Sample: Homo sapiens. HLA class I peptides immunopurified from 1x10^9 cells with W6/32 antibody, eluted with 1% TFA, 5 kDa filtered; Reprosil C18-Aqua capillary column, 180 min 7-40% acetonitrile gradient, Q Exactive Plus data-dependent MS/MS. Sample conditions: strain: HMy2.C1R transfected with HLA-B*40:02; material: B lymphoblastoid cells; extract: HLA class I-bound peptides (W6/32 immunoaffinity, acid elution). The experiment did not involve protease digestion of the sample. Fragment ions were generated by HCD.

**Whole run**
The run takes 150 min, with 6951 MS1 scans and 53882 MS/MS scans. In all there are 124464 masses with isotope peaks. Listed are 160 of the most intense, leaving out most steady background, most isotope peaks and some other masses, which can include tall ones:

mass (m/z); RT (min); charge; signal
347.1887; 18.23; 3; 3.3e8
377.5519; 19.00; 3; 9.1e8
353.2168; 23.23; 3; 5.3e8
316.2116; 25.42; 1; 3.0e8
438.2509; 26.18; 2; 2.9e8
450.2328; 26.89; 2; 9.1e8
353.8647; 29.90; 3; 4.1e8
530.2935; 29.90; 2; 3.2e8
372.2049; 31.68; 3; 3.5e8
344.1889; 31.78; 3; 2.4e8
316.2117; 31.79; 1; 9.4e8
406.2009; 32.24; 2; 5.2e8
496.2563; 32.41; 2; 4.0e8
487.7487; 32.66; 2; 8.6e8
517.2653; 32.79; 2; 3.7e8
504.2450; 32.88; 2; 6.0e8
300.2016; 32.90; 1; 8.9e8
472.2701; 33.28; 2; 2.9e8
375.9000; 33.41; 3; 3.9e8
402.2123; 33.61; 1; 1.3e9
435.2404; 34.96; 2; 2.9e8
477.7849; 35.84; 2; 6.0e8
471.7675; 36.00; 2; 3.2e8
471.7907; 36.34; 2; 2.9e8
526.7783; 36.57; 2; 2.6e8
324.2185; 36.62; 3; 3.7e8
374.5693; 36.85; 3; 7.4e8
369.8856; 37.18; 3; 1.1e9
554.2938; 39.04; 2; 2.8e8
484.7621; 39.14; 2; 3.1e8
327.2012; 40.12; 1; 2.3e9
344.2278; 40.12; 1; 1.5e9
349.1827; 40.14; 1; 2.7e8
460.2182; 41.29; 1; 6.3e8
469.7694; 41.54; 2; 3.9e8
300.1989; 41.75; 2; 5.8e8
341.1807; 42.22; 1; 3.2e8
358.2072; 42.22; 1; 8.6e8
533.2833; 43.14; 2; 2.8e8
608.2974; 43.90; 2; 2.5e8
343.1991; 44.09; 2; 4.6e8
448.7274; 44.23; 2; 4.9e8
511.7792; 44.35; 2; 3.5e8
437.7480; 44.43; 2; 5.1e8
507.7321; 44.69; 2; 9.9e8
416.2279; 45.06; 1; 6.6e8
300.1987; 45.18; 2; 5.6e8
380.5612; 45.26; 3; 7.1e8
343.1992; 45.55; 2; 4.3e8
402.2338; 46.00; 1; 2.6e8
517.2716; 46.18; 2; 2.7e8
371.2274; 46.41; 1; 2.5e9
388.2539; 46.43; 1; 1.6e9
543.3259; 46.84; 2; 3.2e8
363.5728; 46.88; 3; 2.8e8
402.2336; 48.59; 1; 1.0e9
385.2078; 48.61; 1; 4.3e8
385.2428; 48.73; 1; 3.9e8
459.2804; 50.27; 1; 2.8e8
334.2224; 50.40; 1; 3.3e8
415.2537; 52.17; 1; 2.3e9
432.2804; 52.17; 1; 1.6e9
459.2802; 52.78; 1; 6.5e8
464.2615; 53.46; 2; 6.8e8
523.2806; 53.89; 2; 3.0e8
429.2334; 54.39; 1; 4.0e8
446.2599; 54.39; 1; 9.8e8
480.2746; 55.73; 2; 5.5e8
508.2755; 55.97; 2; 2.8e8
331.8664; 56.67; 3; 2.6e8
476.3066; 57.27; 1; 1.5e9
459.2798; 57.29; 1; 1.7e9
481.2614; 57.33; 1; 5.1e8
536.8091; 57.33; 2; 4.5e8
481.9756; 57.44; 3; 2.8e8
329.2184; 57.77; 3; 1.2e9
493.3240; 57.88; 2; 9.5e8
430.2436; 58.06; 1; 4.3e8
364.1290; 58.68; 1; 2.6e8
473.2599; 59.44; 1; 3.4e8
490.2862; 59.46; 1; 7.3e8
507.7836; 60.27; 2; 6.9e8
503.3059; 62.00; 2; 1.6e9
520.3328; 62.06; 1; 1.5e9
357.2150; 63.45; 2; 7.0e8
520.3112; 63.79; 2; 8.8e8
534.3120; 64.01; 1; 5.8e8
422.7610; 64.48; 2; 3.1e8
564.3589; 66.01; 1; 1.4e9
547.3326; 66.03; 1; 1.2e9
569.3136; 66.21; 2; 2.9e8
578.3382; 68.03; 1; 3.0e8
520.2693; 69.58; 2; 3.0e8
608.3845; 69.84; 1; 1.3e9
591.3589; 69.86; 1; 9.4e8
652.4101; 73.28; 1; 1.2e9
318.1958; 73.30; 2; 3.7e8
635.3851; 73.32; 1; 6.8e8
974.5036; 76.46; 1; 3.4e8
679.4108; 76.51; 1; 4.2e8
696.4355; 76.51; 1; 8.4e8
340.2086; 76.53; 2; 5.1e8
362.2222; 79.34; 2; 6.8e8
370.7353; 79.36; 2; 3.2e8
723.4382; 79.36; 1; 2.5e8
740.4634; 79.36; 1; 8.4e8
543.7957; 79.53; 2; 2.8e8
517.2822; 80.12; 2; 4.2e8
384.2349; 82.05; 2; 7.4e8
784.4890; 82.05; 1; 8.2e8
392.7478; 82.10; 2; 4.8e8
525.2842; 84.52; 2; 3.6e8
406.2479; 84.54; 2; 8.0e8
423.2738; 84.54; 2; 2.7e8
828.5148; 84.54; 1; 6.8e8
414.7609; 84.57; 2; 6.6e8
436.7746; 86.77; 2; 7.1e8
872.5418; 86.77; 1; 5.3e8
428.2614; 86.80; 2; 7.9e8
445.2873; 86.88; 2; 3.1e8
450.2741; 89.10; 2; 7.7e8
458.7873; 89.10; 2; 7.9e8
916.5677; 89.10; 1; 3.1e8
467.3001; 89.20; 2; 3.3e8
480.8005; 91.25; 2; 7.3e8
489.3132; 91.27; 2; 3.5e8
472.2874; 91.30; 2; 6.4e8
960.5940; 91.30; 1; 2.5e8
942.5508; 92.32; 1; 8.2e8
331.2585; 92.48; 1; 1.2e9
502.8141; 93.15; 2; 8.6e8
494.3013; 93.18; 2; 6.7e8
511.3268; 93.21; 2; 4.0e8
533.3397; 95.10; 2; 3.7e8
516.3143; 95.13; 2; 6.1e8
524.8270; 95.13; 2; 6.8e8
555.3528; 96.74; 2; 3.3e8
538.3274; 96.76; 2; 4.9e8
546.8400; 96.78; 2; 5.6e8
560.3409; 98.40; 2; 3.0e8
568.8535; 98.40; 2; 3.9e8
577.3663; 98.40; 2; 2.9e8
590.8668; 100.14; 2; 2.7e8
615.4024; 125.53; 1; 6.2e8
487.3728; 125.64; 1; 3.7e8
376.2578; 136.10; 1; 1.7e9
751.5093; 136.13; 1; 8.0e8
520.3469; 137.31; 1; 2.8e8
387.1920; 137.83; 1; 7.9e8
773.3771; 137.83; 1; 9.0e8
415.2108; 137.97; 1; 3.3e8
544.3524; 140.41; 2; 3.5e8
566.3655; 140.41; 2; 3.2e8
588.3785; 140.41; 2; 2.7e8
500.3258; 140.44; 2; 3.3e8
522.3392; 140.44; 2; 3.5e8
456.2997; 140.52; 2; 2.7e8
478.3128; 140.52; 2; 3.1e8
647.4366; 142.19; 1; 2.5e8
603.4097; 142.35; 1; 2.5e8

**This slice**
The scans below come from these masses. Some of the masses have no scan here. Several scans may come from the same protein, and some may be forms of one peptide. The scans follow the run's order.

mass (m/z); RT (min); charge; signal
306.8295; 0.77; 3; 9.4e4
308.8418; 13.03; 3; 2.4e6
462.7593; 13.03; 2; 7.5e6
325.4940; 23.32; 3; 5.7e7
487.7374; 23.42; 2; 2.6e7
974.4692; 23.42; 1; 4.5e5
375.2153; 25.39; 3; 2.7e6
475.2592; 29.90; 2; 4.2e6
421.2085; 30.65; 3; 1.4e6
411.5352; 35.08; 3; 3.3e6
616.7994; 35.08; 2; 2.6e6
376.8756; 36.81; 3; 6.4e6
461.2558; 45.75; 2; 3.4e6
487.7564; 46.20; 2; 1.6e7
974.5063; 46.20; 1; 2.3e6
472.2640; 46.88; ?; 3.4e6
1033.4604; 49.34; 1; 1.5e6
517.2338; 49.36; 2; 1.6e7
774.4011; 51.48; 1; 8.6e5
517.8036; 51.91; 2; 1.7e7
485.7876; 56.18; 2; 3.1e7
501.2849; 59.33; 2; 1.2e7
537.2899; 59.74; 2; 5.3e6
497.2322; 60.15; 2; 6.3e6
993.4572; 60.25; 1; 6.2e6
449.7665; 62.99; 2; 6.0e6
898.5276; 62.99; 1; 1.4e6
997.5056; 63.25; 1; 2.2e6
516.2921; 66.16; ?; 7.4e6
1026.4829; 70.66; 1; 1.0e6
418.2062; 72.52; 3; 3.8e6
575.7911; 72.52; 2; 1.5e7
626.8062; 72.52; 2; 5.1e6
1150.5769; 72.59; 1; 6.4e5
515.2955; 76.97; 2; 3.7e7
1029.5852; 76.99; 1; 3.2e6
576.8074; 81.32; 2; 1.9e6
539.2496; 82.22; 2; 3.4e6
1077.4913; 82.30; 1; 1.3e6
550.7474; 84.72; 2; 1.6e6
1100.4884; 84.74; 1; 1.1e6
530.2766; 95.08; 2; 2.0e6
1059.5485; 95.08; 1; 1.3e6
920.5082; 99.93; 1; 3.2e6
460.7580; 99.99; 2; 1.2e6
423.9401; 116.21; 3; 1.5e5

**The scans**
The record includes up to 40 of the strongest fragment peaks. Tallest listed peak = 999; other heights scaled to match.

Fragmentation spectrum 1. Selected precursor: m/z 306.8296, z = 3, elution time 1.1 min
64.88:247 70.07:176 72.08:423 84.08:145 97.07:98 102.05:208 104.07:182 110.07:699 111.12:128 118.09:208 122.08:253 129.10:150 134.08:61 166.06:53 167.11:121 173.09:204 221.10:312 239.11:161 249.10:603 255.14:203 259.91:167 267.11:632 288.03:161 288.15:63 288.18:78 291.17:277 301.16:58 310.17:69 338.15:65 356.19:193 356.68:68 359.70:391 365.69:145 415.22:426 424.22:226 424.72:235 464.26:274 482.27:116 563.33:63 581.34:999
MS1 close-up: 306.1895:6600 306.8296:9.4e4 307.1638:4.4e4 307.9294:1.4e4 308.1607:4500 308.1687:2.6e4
Suggested sequence: none found

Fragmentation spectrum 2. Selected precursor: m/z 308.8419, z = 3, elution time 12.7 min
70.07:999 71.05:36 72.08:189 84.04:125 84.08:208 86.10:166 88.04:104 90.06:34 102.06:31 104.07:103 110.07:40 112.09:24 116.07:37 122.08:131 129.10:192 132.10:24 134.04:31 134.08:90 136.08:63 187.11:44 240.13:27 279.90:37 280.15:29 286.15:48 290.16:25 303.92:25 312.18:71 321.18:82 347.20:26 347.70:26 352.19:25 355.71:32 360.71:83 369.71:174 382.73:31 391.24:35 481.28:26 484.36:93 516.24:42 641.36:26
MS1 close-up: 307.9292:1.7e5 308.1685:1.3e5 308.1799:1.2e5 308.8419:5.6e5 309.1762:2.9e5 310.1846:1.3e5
Suggested sequence: KEKPTGPPA (fairly confident, 90%)
What each peak is: 70.07 -> immonium P, 84.08 -> immonium K-NH3, 369.71 -> b_7++, 84.04 -> immonium E-H2O, 360.71 -> b_7-H2O++, 321.18 -> b_6++, 312.18 -> b_6-H2O++, 187.11 -> y_2, 90.06 -> y_1, 102.06 -> immonium E, 240.13 -> b_2-H2O, 641.36 -> b_6

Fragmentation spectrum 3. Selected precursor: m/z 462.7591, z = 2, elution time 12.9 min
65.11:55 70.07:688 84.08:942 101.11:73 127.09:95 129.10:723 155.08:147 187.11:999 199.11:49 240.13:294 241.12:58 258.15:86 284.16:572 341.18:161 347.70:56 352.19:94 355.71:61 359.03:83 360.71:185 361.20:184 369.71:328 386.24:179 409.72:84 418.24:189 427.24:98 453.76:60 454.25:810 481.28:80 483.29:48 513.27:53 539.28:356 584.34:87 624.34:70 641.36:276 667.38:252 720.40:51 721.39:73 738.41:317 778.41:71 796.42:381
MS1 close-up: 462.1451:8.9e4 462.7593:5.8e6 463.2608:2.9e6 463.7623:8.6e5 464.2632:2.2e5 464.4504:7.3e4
The same neutral mass as scan 2, in a different charge state and at about the same time. The peaks in common include that scan's b_6, b_7++ and y_2.
Suggested sequence: KEKPTGPPA (confident, 99%)
What each peak is: 187.11 -> y_2, 84.08 -> immonium K-NH3, 454.25 -> parent-NH3++, 70.07 -> immonium P, 284.16 -> y_3, 796.42 -> y_8, 539.28 -> y_6, 369.71 -> b_7++, 738.41 -> b_7, 240.13 -> b_2-H2O, 641.36 -> b_6, 667.38 -> y_7, 418.24 -> b_8++, 360.71 -> b_7-H2O++, 361.20 -> b_7-NH3++, 386.24 -> b_3, 341.18 -> y_4, 155.08 -> internal GP, 127.09 -> internal GP-CO, 584.34 -> b_5, 258.15 -> b_2, 409.72 -> b_8-NH3++, 101.11 -> a_1, 721.39 -> b_7-NH3, 778.41 -> y_8-H2O, 624.34 -> b_6-NH3, 453.76 -> parent-H2O++, 241.12 -> b_2-NH3, 720.40 -> b_7-H2O, 199.11 -> internal PT, 483.29 -> b_4

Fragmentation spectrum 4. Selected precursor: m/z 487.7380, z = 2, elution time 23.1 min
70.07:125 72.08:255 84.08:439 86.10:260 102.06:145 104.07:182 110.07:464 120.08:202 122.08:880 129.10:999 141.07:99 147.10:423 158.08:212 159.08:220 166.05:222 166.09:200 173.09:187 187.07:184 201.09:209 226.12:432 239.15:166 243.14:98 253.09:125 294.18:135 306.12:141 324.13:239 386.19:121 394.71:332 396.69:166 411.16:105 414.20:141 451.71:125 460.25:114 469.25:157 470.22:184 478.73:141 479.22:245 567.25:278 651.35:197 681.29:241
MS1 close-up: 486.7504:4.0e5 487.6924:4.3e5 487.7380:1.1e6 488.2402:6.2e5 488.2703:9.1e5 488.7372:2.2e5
Suggested sequence: GEHSGVNKF (confident, 99%)
What each peak is: 110.07 -> immonium H, 84.08 -> immonium K-NH3, 394.71 -> y_7++, 567.25 -> b_6, 72.08 -> immonium V, 479.22 -> parent-NH3++, 681.29 -> b_7, 324.13 -> b_3, 159.08 -> a_2, 120.08 -> immonium F, 166.09 -> y_1, 651.35 -> y_6, 187.07 -> b_2, 396.69 -> b_8-NH3++, 102.06 -> immonium E, 478.73 -> parent-H2O++, 306.12 -> b_3-H2O, 294.18 -> y_2, 386.19 -> y_7-NH3++, 411.16 -> b_4

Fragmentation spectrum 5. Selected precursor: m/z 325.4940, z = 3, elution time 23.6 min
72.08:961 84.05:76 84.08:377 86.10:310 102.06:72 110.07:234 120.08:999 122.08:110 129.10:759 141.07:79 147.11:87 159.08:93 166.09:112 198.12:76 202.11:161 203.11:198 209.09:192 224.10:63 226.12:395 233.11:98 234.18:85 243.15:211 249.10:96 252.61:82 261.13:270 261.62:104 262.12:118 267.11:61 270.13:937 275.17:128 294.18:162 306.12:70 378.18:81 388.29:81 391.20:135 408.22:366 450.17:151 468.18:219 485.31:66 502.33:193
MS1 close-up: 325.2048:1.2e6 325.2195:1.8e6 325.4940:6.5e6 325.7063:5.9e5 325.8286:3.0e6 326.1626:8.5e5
Suggested sequence: GEHSGVNKF (confident, 99%)
What each peak is: 120.08 -> immonium F, 72.08 -> immonium V, 84.08 -> immonium K-NH3, 408.22 -> y_3, 110.07 -> immonium H, 468.18 -> b_5, 294.18 -> y_2, 450.17 -> b_5-H2O, 391.20 -> y_3-NH3, 166.09 -> y_1, 159.08 -> a_2, 84.05 -> immonium E-H2O, 102.06 -> immonium E, 306.12 -> b_3-H2O

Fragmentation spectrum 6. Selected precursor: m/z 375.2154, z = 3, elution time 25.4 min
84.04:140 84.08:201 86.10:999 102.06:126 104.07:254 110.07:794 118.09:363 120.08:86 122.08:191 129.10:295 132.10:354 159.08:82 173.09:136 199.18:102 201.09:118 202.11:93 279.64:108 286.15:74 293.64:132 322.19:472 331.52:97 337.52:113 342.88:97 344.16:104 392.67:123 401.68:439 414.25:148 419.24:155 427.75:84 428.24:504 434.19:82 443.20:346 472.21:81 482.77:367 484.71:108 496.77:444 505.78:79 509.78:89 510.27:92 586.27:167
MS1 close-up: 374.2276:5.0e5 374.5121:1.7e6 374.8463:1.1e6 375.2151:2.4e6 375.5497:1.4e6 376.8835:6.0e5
Suggested sequence: RERQVVSHL (fairly confident, 90%)
What each peak is: 86.10 -> immonium L/I, 110.07 -> immonium H, 428.24 -> b_7++, 496.77 -> b_8++, 132.10 -> y_1, 419.24 -> b_7-H2O++, 84.04 -> immonium E-H2O, 102.06 -> immonium E, 286.15 -> b_2

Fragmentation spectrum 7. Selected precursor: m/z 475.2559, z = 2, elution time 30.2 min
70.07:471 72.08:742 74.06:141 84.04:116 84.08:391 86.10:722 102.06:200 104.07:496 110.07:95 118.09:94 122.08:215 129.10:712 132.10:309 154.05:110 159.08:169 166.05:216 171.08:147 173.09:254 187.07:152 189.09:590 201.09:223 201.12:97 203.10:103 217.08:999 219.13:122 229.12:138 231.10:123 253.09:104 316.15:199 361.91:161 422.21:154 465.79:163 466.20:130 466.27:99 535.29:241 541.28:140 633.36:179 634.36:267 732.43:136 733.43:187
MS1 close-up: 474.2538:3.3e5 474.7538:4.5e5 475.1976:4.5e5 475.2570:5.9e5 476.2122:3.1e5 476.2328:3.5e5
Suggested sequence: SEVVIKQM(+15.99) (confident, 99%)
What each peak is: 217.08 -> b_2, 72.08 -> immonium V, 86.10 -> immonium L/I, 189.09 -> a_2, 84.08 -> immonium K-NH3, 634.36 -> y_5, 535.29 -> y_4, 166.05 -> y_1, 102.06 -> immonium E, 316.15 -> b_3, 733.43 -> y_6, 422.21 -> y_3, 229.12 -> internal EV, 84.04 -> immonium E-H2O, 201.12 -> internal EV-CO

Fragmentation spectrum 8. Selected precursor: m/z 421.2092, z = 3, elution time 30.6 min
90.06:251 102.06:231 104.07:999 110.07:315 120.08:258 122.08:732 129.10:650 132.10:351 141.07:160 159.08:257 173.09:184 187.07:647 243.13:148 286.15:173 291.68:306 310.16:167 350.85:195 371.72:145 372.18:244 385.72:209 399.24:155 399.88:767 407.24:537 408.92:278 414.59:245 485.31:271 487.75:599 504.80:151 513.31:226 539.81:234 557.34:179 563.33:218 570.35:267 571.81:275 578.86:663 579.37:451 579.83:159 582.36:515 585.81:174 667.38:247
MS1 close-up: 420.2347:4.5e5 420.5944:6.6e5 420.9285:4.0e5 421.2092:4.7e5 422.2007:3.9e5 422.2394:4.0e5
Suggested sequence: REM(+15.99)EHLRQF (fairly confident, 90%)
What each peak is: 399.88 -> parent-CH4SO+++, 110.07 -> immonium H, 120.08 -> immonium F, 102.06 -> immonium E, 563.33 -> y_4, 286.15 -> b_2

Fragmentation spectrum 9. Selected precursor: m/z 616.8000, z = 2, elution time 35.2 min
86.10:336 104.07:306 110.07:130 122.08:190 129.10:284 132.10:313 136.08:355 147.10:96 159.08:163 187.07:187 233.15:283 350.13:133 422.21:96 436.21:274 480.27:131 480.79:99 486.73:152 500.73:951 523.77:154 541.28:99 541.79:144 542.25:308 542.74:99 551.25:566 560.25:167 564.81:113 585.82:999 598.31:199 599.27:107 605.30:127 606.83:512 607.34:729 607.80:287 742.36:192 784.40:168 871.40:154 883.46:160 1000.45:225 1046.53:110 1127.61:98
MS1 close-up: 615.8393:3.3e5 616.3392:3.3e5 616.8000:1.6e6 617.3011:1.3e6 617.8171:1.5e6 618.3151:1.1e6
Suggested sequence: GEYVRHEETL (confident, 99%)
What each peak is: 500.73 -> b_8++, 551.25 -> b_9++, 136.08 -> immonium Y, 86.10 -> immonium L/I, 132.10 -> y_1, 542.25 -> b_9-H2O++, 607.80 -> parent-H2O++, 233.15 -> y_2, 436.21 -> b_7++, 1000.45 -> b_8, 742.36 -> b_6, 187.07 -> b_2, 784.40 -> y_6, 159.08 -> a_2, 883.46 -> y_7, 523.77 -> y_8++, 871.40 -> b_7, 350.13 -> b_3, 110.07 -> immonium H, 605.30 -> b_5, 1046.53 -> y_8, 542.74 -> b_9-NH3++

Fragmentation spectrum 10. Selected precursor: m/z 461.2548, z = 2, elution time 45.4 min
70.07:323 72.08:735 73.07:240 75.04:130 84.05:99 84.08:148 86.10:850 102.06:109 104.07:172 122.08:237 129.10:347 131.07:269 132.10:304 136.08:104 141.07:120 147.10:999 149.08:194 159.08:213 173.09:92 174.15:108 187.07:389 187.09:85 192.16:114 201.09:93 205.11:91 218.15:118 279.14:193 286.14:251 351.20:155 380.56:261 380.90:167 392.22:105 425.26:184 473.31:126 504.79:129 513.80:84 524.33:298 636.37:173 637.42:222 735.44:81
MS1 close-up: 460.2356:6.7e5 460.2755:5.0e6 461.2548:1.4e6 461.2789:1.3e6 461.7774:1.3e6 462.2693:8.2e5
Suggested sequence: GEVYGVVKA (confident, 99%)
What each peak is: 72.08 -> immonium V, 187.07 -> b_2, 286.14 -> b_3, 159.08 -> a_2, 636.37 -> y_6, 84.08 -> immonium K-NH3, 473.31 -> y_5, 218.15 -> y_2, 102.06 -> immonium E, 136.08 -> immonium Y, 84.05 -> immonium E-H2O, 735.44 -> y_7

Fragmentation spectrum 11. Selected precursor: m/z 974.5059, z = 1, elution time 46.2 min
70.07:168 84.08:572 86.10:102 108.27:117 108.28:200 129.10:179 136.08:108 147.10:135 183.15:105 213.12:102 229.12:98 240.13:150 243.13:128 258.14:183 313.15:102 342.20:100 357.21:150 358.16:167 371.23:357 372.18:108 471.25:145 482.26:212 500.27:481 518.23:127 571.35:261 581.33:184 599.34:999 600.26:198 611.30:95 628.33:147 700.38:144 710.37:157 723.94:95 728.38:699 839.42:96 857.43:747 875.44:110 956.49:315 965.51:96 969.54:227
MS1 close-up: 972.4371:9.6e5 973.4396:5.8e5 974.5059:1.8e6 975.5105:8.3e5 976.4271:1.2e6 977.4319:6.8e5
Suggested sequence: KEIEVEEV (confident, 99%)
What each peak is: 599.34 -> b_5, 857.43 -> b_7, 728.38 -> b_6, 84.08 -> immonium K-NH3, 500.27 -> b_4, 371.23 -> b_3, 956.49 -> parent-H2O, 571.35 -> a_5, 482.26 -> b_4-H2O, 581.33 -> b_5-H2O, 258.14 -> b_2, 358.16 -> y_3-H2O, 710.37 -> b_6-H2O, 471.25 -> internal EIEV, 243.13 -> internal EI, 372.18 -> internal EIE, 86.10 -> immonium L/I, 342.20 -> internal IEV, 229.12 -> y_2-H2O

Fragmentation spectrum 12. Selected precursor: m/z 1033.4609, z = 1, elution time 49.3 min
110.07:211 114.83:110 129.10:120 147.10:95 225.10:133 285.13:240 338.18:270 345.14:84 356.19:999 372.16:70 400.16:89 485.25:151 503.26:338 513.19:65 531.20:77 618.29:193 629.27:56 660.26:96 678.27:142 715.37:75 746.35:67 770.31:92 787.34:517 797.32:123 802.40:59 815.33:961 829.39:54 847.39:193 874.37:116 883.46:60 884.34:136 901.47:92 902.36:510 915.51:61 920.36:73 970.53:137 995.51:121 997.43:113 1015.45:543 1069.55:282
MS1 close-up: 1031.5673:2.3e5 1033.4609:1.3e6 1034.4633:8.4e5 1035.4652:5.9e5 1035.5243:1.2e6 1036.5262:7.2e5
Suggested sequence: GETQDFHSL (confident, 99%)
What each peak is: 356.19 -> y_3, 815.33 -> b_7, 1015.45 -> parent-H2O, 787.34 -> a_7, 902.36 -> b_8, 503.26 -> y_4, 338.18 -> y_3-H2O, 285.13 -> internal FH, 110.07 -> immonium H, 847.39 -> y_7, 618.29 -> y_5, 485.25 -> y_4-H2O, 678.27 -> b_6, 884.34 -> b_8-H2O, 225.10 -> internal HS, 797.32 -> b_7-H2O, 874.37 -> a_8, 660.26 -> b_6-H2O, 400.16 -> internal DFH, 345.14 -> internal TQD, 531.20 -> b_5, 372.16 -> internal FHS, 746.35 -> y_6, 513.19 -> b_5-H2O, 829.39 -> y_7-H2O

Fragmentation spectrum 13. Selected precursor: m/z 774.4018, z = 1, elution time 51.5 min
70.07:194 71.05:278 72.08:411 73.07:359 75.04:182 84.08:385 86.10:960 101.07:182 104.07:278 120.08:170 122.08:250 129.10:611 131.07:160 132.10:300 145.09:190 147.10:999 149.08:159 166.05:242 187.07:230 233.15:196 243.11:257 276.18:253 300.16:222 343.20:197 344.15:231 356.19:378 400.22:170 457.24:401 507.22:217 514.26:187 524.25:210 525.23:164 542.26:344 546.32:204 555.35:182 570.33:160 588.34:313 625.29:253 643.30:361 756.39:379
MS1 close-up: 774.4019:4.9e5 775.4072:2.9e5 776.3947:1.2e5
Suggested sequence: GELGGQTL (fairly confident, 85%); or GEINQTL (doubtful, 10%)
Another sequence also explains some of the peaks.
What each peak is, taking the likeliest candidate: 86.10 -> immonium L/I, 457.24 -> y_5-H2O, 756.39 -> parent-H2O, 356.19 -> internal LGGQ, 643.30 -> b_7, 542.26 -> b_6, 588.34 -> y_6, 132.10 -> y_1, 243.11 -> internal GGQ, 625.29 -> b_7-H2O, 187.07 -> b_2, 300.16 -> b_3, 524.25 -> b_6-H2O, 343.20 -> y_3-H2O, 233.15 -> y_2, 514.26 -> a_6, 101.07 -> immonium Q, 400.22 -> y_4-H2O, 525.23 -> b_6-NH3, 570.33 -> y_6-H2O

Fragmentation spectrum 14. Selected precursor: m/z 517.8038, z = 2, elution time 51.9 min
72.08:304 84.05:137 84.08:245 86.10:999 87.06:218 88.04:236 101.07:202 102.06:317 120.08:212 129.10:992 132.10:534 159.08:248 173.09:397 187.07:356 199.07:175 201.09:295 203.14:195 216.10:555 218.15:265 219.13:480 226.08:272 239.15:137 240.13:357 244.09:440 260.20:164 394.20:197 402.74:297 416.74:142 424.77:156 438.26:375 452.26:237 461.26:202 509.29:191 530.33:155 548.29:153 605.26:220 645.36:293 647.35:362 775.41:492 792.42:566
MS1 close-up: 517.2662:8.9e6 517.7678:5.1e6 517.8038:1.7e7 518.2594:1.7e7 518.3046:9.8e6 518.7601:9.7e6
Suggested sequence: GELKHGPLAL (leaning, 70%); or RDYLVQKL (doubtful, 10%)
Another sequence also explains some of the peaks.
What each peak is, taking the likeliest candidate: 86.10 -> immonium L/I, 132.10 -> y_1, 187.07 -> b_2, 102.06 -> immonium E, 159.08 -> a_2, 84.08 -> immonium K-NH3, 452.26 -> b_9++, 203.14 -> y_2, 509.29 -> parent-NH3++, 424.77 -> y_8++, 548.29 -> b_5-NH3, 416.74 -> b_8++, 84.05 -> immonium E-H2O

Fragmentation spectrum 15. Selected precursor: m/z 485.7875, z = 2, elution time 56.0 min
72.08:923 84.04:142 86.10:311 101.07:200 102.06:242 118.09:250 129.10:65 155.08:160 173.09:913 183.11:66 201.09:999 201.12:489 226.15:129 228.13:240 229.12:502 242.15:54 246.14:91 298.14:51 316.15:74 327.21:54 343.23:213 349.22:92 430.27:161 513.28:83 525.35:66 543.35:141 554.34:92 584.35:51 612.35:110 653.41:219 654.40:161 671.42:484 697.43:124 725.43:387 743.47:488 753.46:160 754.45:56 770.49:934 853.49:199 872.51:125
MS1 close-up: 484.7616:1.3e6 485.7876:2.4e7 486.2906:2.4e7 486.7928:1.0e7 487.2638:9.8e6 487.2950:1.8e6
Suggested sequence: AEVGRVLQV (confident, 99%)
What each peak is: 201.09 -> b_2, 770.49 -> y_7, 72.08 -> immonium V, 173.09 -> a_2, 229.12 -> y_2-NH3, 671.42 -> y_6, 725.43 -> b_7, 86.10 -> immonium L/I, 118.09 -> y_1, 102.06 -> immonium E, 228.13 -> y_2-H2O, 101.07 -> immonium Q, 853.49 -> b_8, 654.40 -> y_6-NH3, 753.46 -> y_7-NH3, 84.04 -> immonium E-H2O, 697.43 -> a_7, 612.35 -> b_6, 246.14 -> y_2, 513.28 -> b_5, 242.15 -> internal LQ, 584.35 -> a_6
Likely interfering peptide: VESIISPKV [z=2] - 316.15 -> b_3, 343.23 -> y_3, 430.27 -> y_4, 543.35 -> y_5, 743.47 -> y_7, 872.51 -> y_8

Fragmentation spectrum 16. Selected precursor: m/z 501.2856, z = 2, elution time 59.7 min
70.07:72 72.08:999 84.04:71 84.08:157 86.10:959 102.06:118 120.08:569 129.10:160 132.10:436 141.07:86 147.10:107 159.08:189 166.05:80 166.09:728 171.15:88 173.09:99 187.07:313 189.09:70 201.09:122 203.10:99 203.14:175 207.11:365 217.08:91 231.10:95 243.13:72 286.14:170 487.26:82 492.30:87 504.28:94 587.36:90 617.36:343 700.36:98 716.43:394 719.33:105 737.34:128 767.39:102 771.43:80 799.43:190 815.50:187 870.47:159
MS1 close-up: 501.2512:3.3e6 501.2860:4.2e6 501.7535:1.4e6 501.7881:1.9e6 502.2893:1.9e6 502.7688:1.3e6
Suggested sequence: GEVVIRDTL (confident, 99%)
What each peak is: 72.08 -> immonium V, 86.10 -> immonium L/I, 132.10 -> y_1, 716.43 -> y_6, 617.36 -> y_5, 187.07 -> b_2, 159.08 -> a_2, 815.50 -> y_7, 286.14 -> b_3, 870.47 -> b_8, 102.06 -> immonium E, 504.28 -> y_4, 217.08 -> internal DT, 84.04 -> immonium E-H2O, 189.09 -> internal DT-CO

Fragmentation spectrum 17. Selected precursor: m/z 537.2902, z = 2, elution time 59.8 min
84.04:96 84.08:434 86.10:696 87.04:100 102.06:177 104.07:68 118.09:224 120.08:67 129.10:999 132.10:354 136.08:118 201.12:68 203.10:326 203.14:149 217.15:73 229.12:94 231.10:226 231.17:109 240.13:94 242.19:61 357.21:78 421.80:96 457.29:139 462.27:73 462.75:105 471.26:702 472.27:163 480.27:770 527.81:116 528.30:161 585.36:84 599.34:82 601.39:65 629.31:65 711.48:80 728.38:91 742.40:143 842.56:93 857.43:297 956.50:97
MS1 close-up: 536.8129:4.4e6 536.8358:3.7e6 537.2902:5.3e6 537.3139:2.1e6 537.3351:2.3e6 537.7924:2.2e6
Compared with scan 11, this peptide measures about 99.07 Da heavier. Shared peaks include scan 11's b_5, b_6 and b_7.
Suggested sequence: KEIEVEEVV (fairly confident, 95%)
What each peak is: 86.10 -> immonium L/I, 84.08 -> immonium K-NH3, 857.43 -> b_7, 118.09 -> y_1, 102.06 -> immonium E, 956.50 -> b_8, 84.04 -> immonium E-H2O, 240.13 -> b_2-H2O, 728.38 -> b_6, 599.34 -> b_5, 217.15 -> y_2

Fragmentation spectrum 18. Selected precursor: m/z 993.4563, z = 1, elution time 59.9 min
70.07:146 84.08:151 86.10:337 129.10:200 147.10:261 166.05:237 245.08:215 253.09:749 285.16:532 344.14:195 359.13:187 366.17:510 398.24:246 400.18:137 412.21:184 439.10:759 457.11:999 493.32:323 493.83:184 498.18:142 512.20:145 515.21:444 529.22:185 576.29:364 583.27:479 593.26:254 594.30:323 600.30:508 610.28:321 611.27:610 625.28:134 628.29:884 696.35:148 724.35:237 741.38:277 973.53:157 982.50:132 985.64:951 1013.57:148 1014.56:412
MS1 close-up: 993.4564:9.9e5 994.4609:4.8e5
Suggested sequence: DEVNGLISM(+15.99) (confident, 99%)
What each peak is: 628.29 -> b_6, 253.09 -> y_2, 611.27 -> b_6-NH3, 285.16 -> internal NGL, 366.17 -> y_3, 600.30 -> a_6, 515.21 -> b_5, 86.10 -> immonium L/I, 610.28 -> b_6-H2O, 741.38 -> b_7, 398.24 -> internal NGLI, 166.05 -> y_1, 724.35 -> b_7-NH3, 245.08 -> b_2, 344.14 -> b_3, 498.18 -> b_5-NH3, 400.18 -> internal EVNG

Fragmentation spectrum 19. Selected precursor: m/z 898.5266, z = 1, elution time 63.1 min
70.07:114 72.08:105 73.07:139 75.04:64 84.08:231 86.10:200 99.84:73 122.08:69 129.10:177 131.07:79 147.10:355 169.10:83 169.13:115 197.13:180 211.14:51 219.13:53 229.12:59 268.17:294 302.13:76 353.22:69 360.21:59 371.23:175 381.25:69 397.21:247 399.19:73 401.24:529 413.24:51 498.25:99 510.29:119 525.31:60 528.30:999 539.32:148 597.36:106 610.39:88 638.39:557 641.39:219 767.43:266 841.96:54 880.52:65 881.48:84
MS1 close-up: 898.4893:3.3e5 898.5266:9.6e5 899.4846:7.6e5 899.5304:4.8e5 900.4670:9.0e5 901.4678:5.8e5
Suggested sequence: KELPAVEL (confident, 98%)
What each peak is: 528.30 -> y_5, 638.39 -> b_6, 268.17 -> internal PAV, 767.43 -> b_7, 397.21 -> internal PAVE, 84.08 -> immonium K-NH3, 641.39 -> y_6, 86.10 -> immonium L/I, 371.23 -> b_3, 539.32 -> b_5, 510.29 -> y_5-H2O, 70.07 -> immonium P, 72.08 -> immonium V, 610.39 -> a_6, 169.10 -> internal PA, 381.25 -> internal LPAV, 880.52 -> parent-H2O, 360.21 -> y_3, 229.12 -> internal VE, 413.24 -> y_4-H2O, 211.14 -> internal LP
Likely interfering peptide: TEAPVPVSV [z=1] - 302.13 -> b_3, 399.19 -> b_4, 401.24 -> y_4, 498.25 -> b_5, 597.36 -> y_6

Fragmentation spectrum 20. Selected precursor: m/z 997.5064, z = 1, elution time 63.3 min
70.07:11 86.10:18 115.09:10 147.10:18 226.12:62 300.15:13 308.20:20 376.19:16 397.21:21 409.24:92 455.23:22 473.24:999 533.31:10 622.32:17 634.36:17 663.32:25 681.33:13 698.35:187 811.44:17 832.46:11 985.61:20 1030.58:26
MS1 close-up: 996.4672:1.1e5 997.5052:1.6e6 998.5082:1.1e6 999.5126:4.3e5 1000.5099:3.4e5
Suggested sequence: GEIPQPPLM(+15.99) (confident, 99%)
What each peak is: 473.24 -> y_4, 698.35 -> y_6, 409.24 -> y_4-CH4SO, 226.12 -> internal PQ, 455.23 -> y_4-H2O, 397.21 -> b_4, 308.20 -> internal PPL, 86.10 -> immonium L/I, 622.32 -> b_6, 634.36 -> y_6-CH4SO, 811.44 -> y_7, 376.19 -> y_3, 300.15 -> b_3, 681.33 -> y_6-NH3, 70.07 -> immonium P, 832.46 -> b_8, 533.31 -> internal PQPPL

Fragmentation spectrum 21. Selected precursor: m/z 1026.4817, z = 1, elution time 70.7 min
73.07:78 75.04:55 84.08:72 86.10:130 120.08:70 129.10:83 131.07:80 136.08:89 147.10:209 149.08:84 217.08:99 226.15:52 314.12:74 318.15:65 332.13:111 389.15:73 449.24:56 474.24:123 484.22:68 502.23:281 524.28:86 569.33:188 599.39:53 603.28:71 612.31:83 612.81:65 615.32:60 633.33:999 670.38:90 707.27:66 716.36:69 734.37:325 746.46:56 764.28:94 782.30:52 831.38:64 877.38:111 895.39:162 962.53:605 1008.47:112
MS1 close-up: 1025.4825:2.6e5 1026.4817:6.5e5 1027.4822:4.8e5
Suggested sequence: YETPSM(+15.99)GLL (confident, 99%)
What each peak is: 633.33 -> y_6, 734.37 -> y_7, 502.23 -> internal PSM(+15.99)GL, 569.33 -> y_6-CH4SO, 895.39 -> b_8, 86.10 -> immonium L/I, 1008.47 -> parent-H2O, 877.38 -> b_8-H2O, 332.13 -> internal PSM(+15.99), 764.28 -> b_7-H2O, 670.38 -> y_7-CH4SO, 136.08 -> immonium Y, 314.12 -> internal PSM(+15.99)-H2O, 389.15 -> internal PSM(+15.99)G, 716.36 -> y_7-H2O, 707.27 -> b_6-H2O, 318.15 -> internal M(+15.99)GL, 831.38 -> b_8-CH4SO, 615.32 -> y_6-H2O, 449.24 -> y_4, 782.30 -> b_7

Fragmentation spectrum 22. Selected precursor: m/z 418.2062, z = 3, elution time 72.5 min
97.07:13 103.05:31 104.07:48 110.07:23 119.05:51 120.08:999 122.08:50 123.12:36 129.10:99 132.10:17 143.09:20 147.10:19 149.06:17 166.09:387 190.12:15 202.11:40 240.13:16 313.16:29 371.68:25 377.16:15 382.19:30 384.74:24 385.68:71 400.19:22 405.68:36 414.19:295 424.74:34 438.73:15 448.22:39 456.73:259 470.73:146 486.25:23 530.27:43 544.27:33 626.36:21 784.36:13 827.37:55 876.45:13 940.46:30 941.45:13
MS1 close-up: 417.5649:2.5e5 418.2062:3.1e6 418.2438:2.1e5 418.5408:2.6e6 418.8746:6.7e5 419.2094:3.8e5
Suggested sequence: KELDM(+15.99)HGIFF (confident, 99%)
What each peak is: 120.08 -> immonium F, 166.09 -> y_1, 414.19 -> b_7++, 470.73 -> b_8++, 385.68 -> b_6++, 827.37 -> b_7, 405.68 -> b_7-NH3++, 544.27 -> b_9++, 940.46 -> b_8, 313.16 -> y_2, 486.25 -> b_4, 110.07 -> immonium H, 240.13 -> b_2-H2O, 377.16 -> b_6-NH3++, 876.45 -> b_8-CH4SO

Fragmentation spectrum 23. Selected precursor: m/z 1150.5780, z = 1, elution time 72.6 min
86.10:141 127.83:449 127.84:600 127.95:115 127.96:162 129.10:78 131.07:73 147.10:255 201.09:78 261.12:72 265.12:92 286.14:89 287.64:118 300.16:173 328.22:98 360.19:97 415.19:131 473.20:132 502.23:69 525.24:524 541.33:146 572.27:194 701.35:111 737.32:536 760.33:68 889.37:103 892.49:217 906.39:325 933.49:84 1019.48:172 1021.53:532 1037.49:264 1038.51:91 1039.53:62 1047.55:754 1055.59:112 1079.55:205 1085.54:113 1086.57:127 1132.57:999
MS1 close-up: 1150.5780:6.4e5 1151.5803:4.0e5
Suggested sequence: EERSQFEIL (confident, 99%)
What each peak is: 1132.57 -> parent-H2O, 1021.53 -> y_8, 906.39 -> b_7, 892.49 -> y_7, 1019.48 -> b_8, 86.10 -> immonium L/I, 415.19 -> b_3, 889.37 -> b_7-NH3, 502.23 -> b_4, 760.33 -> b_6-NH3

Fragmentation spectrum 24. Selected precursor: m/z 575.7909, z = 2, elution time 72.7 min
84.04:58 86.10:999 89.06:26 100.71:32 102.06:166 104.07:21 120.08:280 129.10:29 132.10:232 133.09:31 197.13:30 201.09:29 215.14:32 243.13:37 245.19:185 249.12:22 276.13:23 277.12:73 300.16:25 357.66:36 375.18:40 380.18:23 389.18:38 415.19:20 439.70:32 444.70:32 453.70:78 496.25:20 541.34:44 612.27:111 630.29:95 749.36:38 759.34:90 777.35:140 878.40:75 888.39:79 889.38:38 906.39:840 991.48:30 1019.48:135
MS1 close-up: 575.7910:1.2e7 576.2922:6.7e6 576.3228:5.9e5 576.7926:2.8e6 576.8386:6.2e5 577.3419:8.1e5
Same neutral mass as scan 23, in a different charge state and at about the same time. Shared peaks include scan 23's b_3, b_7 and b_8.
Suggested sequence: EERSQFEIL (confident, 99%)
What each peak is: 86.10 -> immonium L/I, 906.39 -> b_7, 120.08 -> immonium F, 132.10 -> y_1, 245.19 -> y_2, 102.06 -> a_1, 777.35 -> b_6, 1019.48 -> b_8, 612.27 -> b_5-H2O, 630.29 -> b_5, 759.34 -> b_6-H2O, 888.39 -> b_7-H2O, 453.70 -> b_7++, 878.40 -> a_7, 277.12 -> internal FE, 84.04 -> immonium E-H2O, 389.18 -> b_6++, 889.38 -> b_7-NH3, 749.36 -> a_6, 243.13 -> internal EI, 215.14 -> internal EI-CO, 444.70 -> b_7-H2O++, 991.48 -> a_8, 276.13 -> internal QF, 380.18 -> b_6-H2O++, 249.12 -> internal FE-CO, 415.19 -> b_3

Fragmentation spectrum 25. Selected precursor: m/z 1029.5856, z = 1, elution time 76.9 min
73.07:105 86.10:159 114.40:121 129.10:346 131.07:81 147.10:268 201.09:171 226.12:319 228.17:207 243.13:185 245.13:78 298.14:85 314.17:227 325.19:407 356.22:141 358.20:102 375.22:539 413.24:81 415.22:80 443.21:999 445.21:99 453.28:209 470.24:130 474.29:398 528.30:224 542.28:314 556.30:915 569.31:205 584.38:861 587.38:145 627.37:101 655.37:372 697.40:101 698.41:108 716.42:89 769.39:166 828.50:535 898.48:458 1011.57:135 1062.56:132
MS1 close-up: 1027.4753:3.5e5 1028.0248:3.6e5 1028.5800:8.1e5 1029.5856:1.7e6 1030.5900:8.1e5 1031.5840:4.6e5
Suggested sequence: AEIEIVKDL (confident, 99%)
What each peak is: 443.21 -> b_4, 556.30 -> b_5, 375.22 -> y_3, 898.48 -> b_8, 474.29 -> y_4, 655.37 -> b_6, 314.17 -> b_3, 528.30 -> a_5, 228.17 -> internal VK, 243.13 -> internal EI, 201.09 -> b_2, 86.10 -> immonium L/I, 587.38 -> y_5, 356.22 -> internal IEI, 1011.57 -> parent-H2O, 698.41 -> y_6-H2O, 627.37 -> a_6, 716.42 -> y_6, 415.22 -> a_4

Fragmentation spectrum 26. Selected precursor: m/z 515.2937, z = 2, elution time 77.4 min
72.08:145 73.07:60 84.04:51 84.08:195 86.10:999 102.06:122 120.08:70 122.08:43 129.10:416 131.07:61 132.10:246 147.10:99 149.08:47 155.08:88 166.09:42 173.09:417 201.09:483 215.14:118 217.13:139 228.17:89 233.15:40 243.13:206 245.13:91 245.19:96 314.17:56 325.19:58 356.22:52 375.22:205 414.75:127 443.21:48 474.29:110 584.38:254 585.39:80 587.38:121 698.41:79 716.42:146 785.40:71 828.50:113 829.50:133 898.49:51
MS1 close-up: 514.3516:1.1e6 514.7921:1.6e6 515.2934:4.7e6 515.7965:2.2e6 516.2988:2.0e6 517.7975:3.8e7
Same neutral mass as scan 25, in a different charge state and at about the same time. The peaks in common include that scan's b_2, b_3, b_4, b_8, y_3, y_4, y_5 and y_6.
Suggested sequence: AEIEIVKDL (confident, 99%)
What each peak is: 86.10 -> immonium L/I, 201.09 -> b_2, 173.09 -> a_2, 132.10 -> y_1, 243.13 -> internal EI, 375.22 -> y_3, 84.08 -> immonium K-NH3, 716.42 -> y_6, 72.08 -> immonium V, 829.50 -> y_7, 102.06 -> immonium E, 587.38 -> y_5, 215.14 -> internal EI-CO, 474.29 -> y_4, 228.17 -> internal VK, 698.41 -> y_6-H2O, 314.17 -> b_3, 356.22 -> internal IEI, 898.49 -> b_8, 84.04 -> immonium E-H2O, 443.21 -> b_4

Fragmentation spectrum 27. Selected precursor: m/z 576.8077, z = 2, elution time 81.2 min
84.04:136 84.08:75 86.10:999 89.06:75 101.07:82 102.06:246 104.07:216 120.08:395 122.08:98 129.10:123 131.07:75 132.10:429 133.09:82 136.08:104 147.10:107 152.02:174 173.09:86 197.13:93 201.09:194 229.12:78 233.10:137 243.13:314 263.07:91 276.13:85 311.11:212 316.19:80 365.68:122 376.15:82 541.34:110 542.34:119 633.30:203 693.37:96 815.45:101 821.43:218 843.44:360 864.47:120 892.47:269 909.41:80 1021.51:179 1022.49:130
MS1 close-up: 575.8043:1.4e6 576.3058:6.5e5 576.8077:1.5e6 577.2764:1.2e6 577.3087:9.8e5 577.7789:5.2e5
Suggested sequence: IERFFQAEL (confident, 99%)
What each peak is: 86.10 -> immonium L/I, 132.10 -> y_1, 120.08 -> immonium F, 243.13 -> b_2, 892.47 -> b_7, 102.06 -> immonium E, 821.43 -> b_6, 201.09 -> internal AE, 1021.51 -> b_8, 84.04 -> immonium E-H2O, 1022.49 -> y_8-NH3, 864.47 -> a_7, 693.37 -> b_5, 173.09 -> internal AE-CO, 276.13 -> internal FQ, 101.07 -> immonium Q

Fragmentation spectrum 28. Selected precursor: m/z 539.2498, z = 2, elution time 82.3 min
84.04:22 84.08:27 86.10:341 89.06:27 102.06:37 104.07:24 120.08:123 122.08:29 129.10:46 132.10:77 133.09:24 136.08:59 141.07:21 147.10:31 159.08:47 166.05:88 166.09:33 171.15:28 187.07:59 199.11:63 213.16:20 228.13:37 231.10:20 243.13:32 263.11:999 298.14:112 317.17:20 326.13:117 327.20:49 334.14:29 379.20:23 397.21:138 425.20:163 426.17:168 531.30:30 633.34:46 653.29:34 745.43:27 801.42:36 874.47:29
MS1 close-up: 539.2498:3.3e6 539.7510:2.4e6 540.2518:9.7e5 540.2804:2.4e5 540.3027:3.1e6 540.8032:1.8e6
Suggested sequence: (-17.03)-QDVVLNYPM(+15.99) (confident, 99%)
What each peak is: 263.11 -> y_2, 86.10 -> immonium L/I, 426.17 -> y_3, 425.20 -> b_4, 397.21 -> a_4, 326.13 -> b_3, 298.14 -> a_3, 166.05 -> y_1, 199.11 -> y_2-CH4SO, 136.08 -> immonium Y, 327.20 -> internal VLN, 102.06 -> y_1-CH4SO, 228.13 -> internal LN, 653.29 -> y_5, 84.04 -> a_1, 213.16 -> internal VL

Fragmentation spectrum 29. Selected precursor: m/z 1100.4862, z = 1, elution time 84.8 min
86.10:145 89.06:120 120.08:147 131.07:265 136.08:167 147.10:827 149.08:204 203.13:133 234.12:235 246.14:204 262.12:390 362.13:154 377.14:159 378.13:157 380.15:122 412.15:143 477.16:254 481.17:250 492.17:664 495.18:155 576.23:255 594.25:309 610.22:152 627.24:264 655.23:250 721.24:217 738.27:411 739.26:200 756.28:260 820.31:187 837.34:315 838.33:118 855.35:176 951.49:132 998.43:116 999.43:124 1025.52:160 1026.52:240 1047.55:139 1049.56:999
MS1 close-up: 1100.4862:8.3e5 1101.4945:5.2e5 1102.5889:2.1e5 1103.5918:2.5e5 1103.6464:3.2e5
Suggested sequence: NFDDYTVNL (fairly confident, 95%)
What each peak is: 492.17 -> b_4, 738.27 -> b_6-H2O, 262.12 -> b_2, 837.34 -> b_7-H2O, 627.24 -> a_5, 756.28 -> b_6, 655.23 -> b_5, 234.12 -> a_2, 246.14 -> y_2, 739.26 -> b_6-NH3, 855.35 -> b_7, 136.08 -> immonium Y, 377.14 -> b_3, 378.13 -> internal FDD, 120.08 -> immonium F, 86.10 -> immonium L/I, 838.33 -> b_7-NH3

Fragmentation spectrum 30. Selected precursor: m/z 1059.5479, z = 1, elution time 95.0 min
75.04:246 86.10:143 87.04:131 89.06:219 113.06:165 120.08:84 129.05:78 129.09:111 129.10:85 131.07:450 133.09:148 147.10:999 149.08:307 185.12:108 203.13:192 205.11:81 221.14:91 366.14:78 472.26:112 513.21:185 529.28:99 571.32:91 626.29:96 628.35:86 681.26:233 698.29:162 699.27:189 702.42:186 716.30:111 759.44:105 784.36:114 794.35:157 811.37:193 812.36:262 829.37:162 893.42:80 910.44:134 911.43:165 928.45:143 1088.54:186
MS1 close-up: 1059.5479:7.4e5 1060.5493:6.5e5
Suggested sequence: GENGPGGFIVL (confident, 99%)
What each peak is: 812.36 -> b_9-NH3, 811.37 -> b_9-H2O, 699.27 -> b_8-NH3, 702.42 -> y_7, 911.43 -> b_10-NH3, 698.29 -> b_8-H2O, 829.37 -> b_9, 928.45 -> b_10, 86.10 -> immonium L/I, 910.44 -> b_10-H2O, 472.26 -> internal PGGFI, 716.30 -> b_8, 759.44 -> y_8, 571.32 -> internal PGGFIV, 120.08 -> immonium F

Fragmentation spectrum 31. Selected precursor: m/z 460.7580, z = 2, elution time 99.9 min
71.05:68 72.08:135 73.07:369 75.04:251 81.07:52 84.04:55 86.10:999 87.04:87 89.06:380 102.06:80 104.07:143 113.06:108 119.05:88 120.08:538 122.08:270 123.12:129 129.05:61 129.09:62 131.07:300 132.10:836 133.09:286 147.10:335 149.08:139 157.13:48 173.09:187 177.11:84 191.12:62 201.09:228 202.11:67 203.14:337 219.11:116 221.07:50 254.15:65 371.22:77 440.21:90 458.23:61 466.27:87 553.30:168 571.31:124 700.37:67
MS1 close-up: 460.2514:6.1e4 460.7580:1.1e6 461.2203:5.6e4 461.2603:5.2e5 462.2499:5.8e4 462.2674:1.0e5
Suggested sequence: AEVGTIFAL (fairly confident, 95%)
What each peak is: 86.10 -> immonium L/I, 132.10 -> y_1, 120.08 -> immonium F, 203.14 -> y_2, 201.09 -> b_2, 173.09 -> a_2, 553.30 -> b_6-H2O, 72.08 -> immonium V, 571.31 -> b_6, 219.11 -> internal FA, 440.21 -> b_5-H2O, 102.06 -> immonium E, 700.37 -> b_7-H2O, 191.12 -> internal FA-CO, 458.23 -> b_5, 84.04 -> immonium E-H2O

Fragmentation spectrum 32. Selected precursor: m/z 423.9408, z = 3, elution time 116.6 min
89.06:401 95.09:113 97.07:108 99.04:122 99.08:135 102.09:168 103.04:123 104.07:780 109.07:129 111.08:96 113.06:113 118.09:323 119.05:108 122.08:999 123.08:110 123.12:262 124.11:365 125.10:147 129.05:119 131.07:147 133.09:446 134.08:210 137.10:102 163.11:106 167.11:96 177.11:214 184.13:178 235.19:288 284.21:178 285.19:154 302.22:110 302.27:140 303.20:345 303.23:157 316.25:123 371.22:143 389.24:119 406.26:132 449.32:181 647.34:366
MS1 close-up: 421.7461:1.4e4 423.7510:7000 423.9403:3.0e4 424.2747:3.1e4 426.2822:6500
Suggested sequence: unknown

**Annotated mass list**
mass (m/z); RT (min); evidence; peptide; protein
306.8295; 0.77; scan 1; unlabelled; -
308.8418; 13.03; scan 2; KEKPTGPPA; AIF1
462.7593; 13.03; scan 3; KEKPTGPPA; AIF1
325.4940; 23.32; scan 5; GEHSGVNKF; DENND2A
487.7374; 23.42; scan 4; GEHSGVNKF; DENND2A
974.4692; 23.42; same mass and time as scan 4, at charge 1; GEHSGVNKF; DENND2A
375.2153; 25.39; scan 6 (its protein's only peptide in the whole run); RERQVVSHL; HSD17B6 (rests on one peptide)
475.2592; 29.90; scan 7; SEVVIKQM(+15.99); METTL13
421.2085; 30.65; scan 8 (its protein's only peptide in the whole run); REM(+15.99)EHLRQF; LETMD1 (rests on one peptide)
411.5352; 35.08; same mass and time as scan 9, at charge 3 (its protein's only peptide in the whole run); GEYVRHEETL; NIP7 (rests on one peptide)
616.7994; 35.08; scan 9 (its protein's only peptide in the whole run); GEYVRHEETL; NIP7 (rests on one peptide)
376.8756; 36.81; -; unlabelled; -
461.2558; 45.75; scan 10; GEVYGVVKA; ADSS2
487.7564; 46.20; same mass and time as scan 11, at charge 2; KEIEVEEV; MAP3K7
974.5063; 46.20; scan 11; KEIEVEEV; MAP3K7
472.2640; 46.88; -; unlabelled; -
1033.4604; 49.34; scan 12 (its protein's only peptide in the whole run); GETQDFHSL; NPLOC4 (rests on one peptide)
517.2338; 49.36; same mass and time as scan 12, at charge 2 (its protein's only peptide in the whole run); GETQDFHSL; NPLOC4 (rests on one peptide)
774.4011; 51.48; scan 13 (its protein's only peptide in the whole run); GELGGQTL; TUBGCP2 (rests on one peptide)
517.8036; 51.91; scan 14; GELKHGPLAL (uncertain); GFPT1 (or a close relative), if the peptide is right
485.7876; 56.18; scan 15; AEVGRVLQV; METTL13
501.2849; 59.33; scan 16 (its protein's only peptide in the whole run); GEVVIRDTL; HMGXB3 (rests on one peptide)
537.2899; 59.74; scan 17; KEIEVEEVV; MAP3K7
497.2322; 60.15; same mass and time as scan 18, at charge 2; DEVNGLISM(+15.99); EFTUD2
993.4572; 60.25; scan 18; DEVNGLISM(+15.99); EFTUD2
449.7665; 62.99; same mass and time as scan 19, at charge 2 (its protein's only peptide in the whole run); KELPAVEL; USP3 (rests on one peptide)
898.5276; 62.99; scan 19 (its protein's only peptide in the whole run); KELPAVEL; USP3 (rests on one peptide)
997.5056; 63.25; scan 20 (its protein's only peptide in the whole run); GEIPQPPLM(+15.99); SREK1 (rests on one peptide)
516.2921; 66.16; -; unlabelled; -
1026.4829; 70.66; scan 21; YETPSM(+15.99)GLL; EIF3B
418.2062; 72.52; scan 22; KELDM(+15.99)HGIFF; TLR9
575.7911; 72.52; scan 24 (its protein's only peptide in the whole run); EERSQFEIL; DDX27 (rests on one peptide)
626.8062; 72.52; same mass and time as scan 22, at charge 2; KELDM(+15.99)HGIFF; TLR9
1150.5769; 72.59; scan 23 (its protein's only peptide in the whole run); EERSQFEIL; DDX27 (rests on one peptide)
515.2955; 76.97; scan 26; AEIEIVKDL; P4HA1
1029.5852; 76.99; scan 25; AEIEIVKDL; P4HA1
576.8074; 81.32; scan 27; IERFFQAEL; IRAK2
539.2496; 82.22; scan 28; (-17.03)-QDVVLNYPM(+15.99); EFTUD2
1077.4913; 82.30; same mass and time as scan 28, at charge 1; (-17.03)-QDVVLNYPM(+15.99); EFTUD2
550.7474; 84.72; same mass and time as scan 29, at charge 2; NFDDYTVNL; GFPT1
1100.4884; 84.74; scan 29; NFDDYTVNL; GFPT1
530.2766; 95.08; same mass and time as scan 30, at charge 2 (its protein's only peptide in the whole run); GENGPGGFIVL; STARD3 (rests on one peptide)
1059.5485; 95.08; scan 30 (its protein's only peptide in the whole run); GENGPGGFIVL; STARD3 (rests on one peptide)
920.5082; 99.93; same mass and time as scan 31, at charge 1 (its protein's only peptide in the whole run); AEVGTIFAL; TBC1D20 (rests on one peptide)
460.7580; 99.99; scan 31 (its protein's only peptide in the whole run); AEVGTIFAL; TBC1D20 (rests on one peptide)
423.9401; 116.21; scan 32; unlabelled; -

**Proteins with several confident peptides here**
- Scans 7 and 15: 2 peptides of eEF1A lysine and N-terminal methyltransferase (METTL13, Q8N6R0). These scans cover residues 80-87 and 144-152 of its 699 residues.
- Scans 11 and 17: 2 peptides of Mitogen-activated protein kinase kinase kinase 7 (MAP3K7, O43318). These scans cover residues 34-42 of its 606 residues.
- Scans 18 and 28: 2 peptides of 116 kDa U5 small nuclear ribonucleoprotein component (EFTUD2, Q15029). These scans cover residues 283-291 and 964-972 of its 972 residues.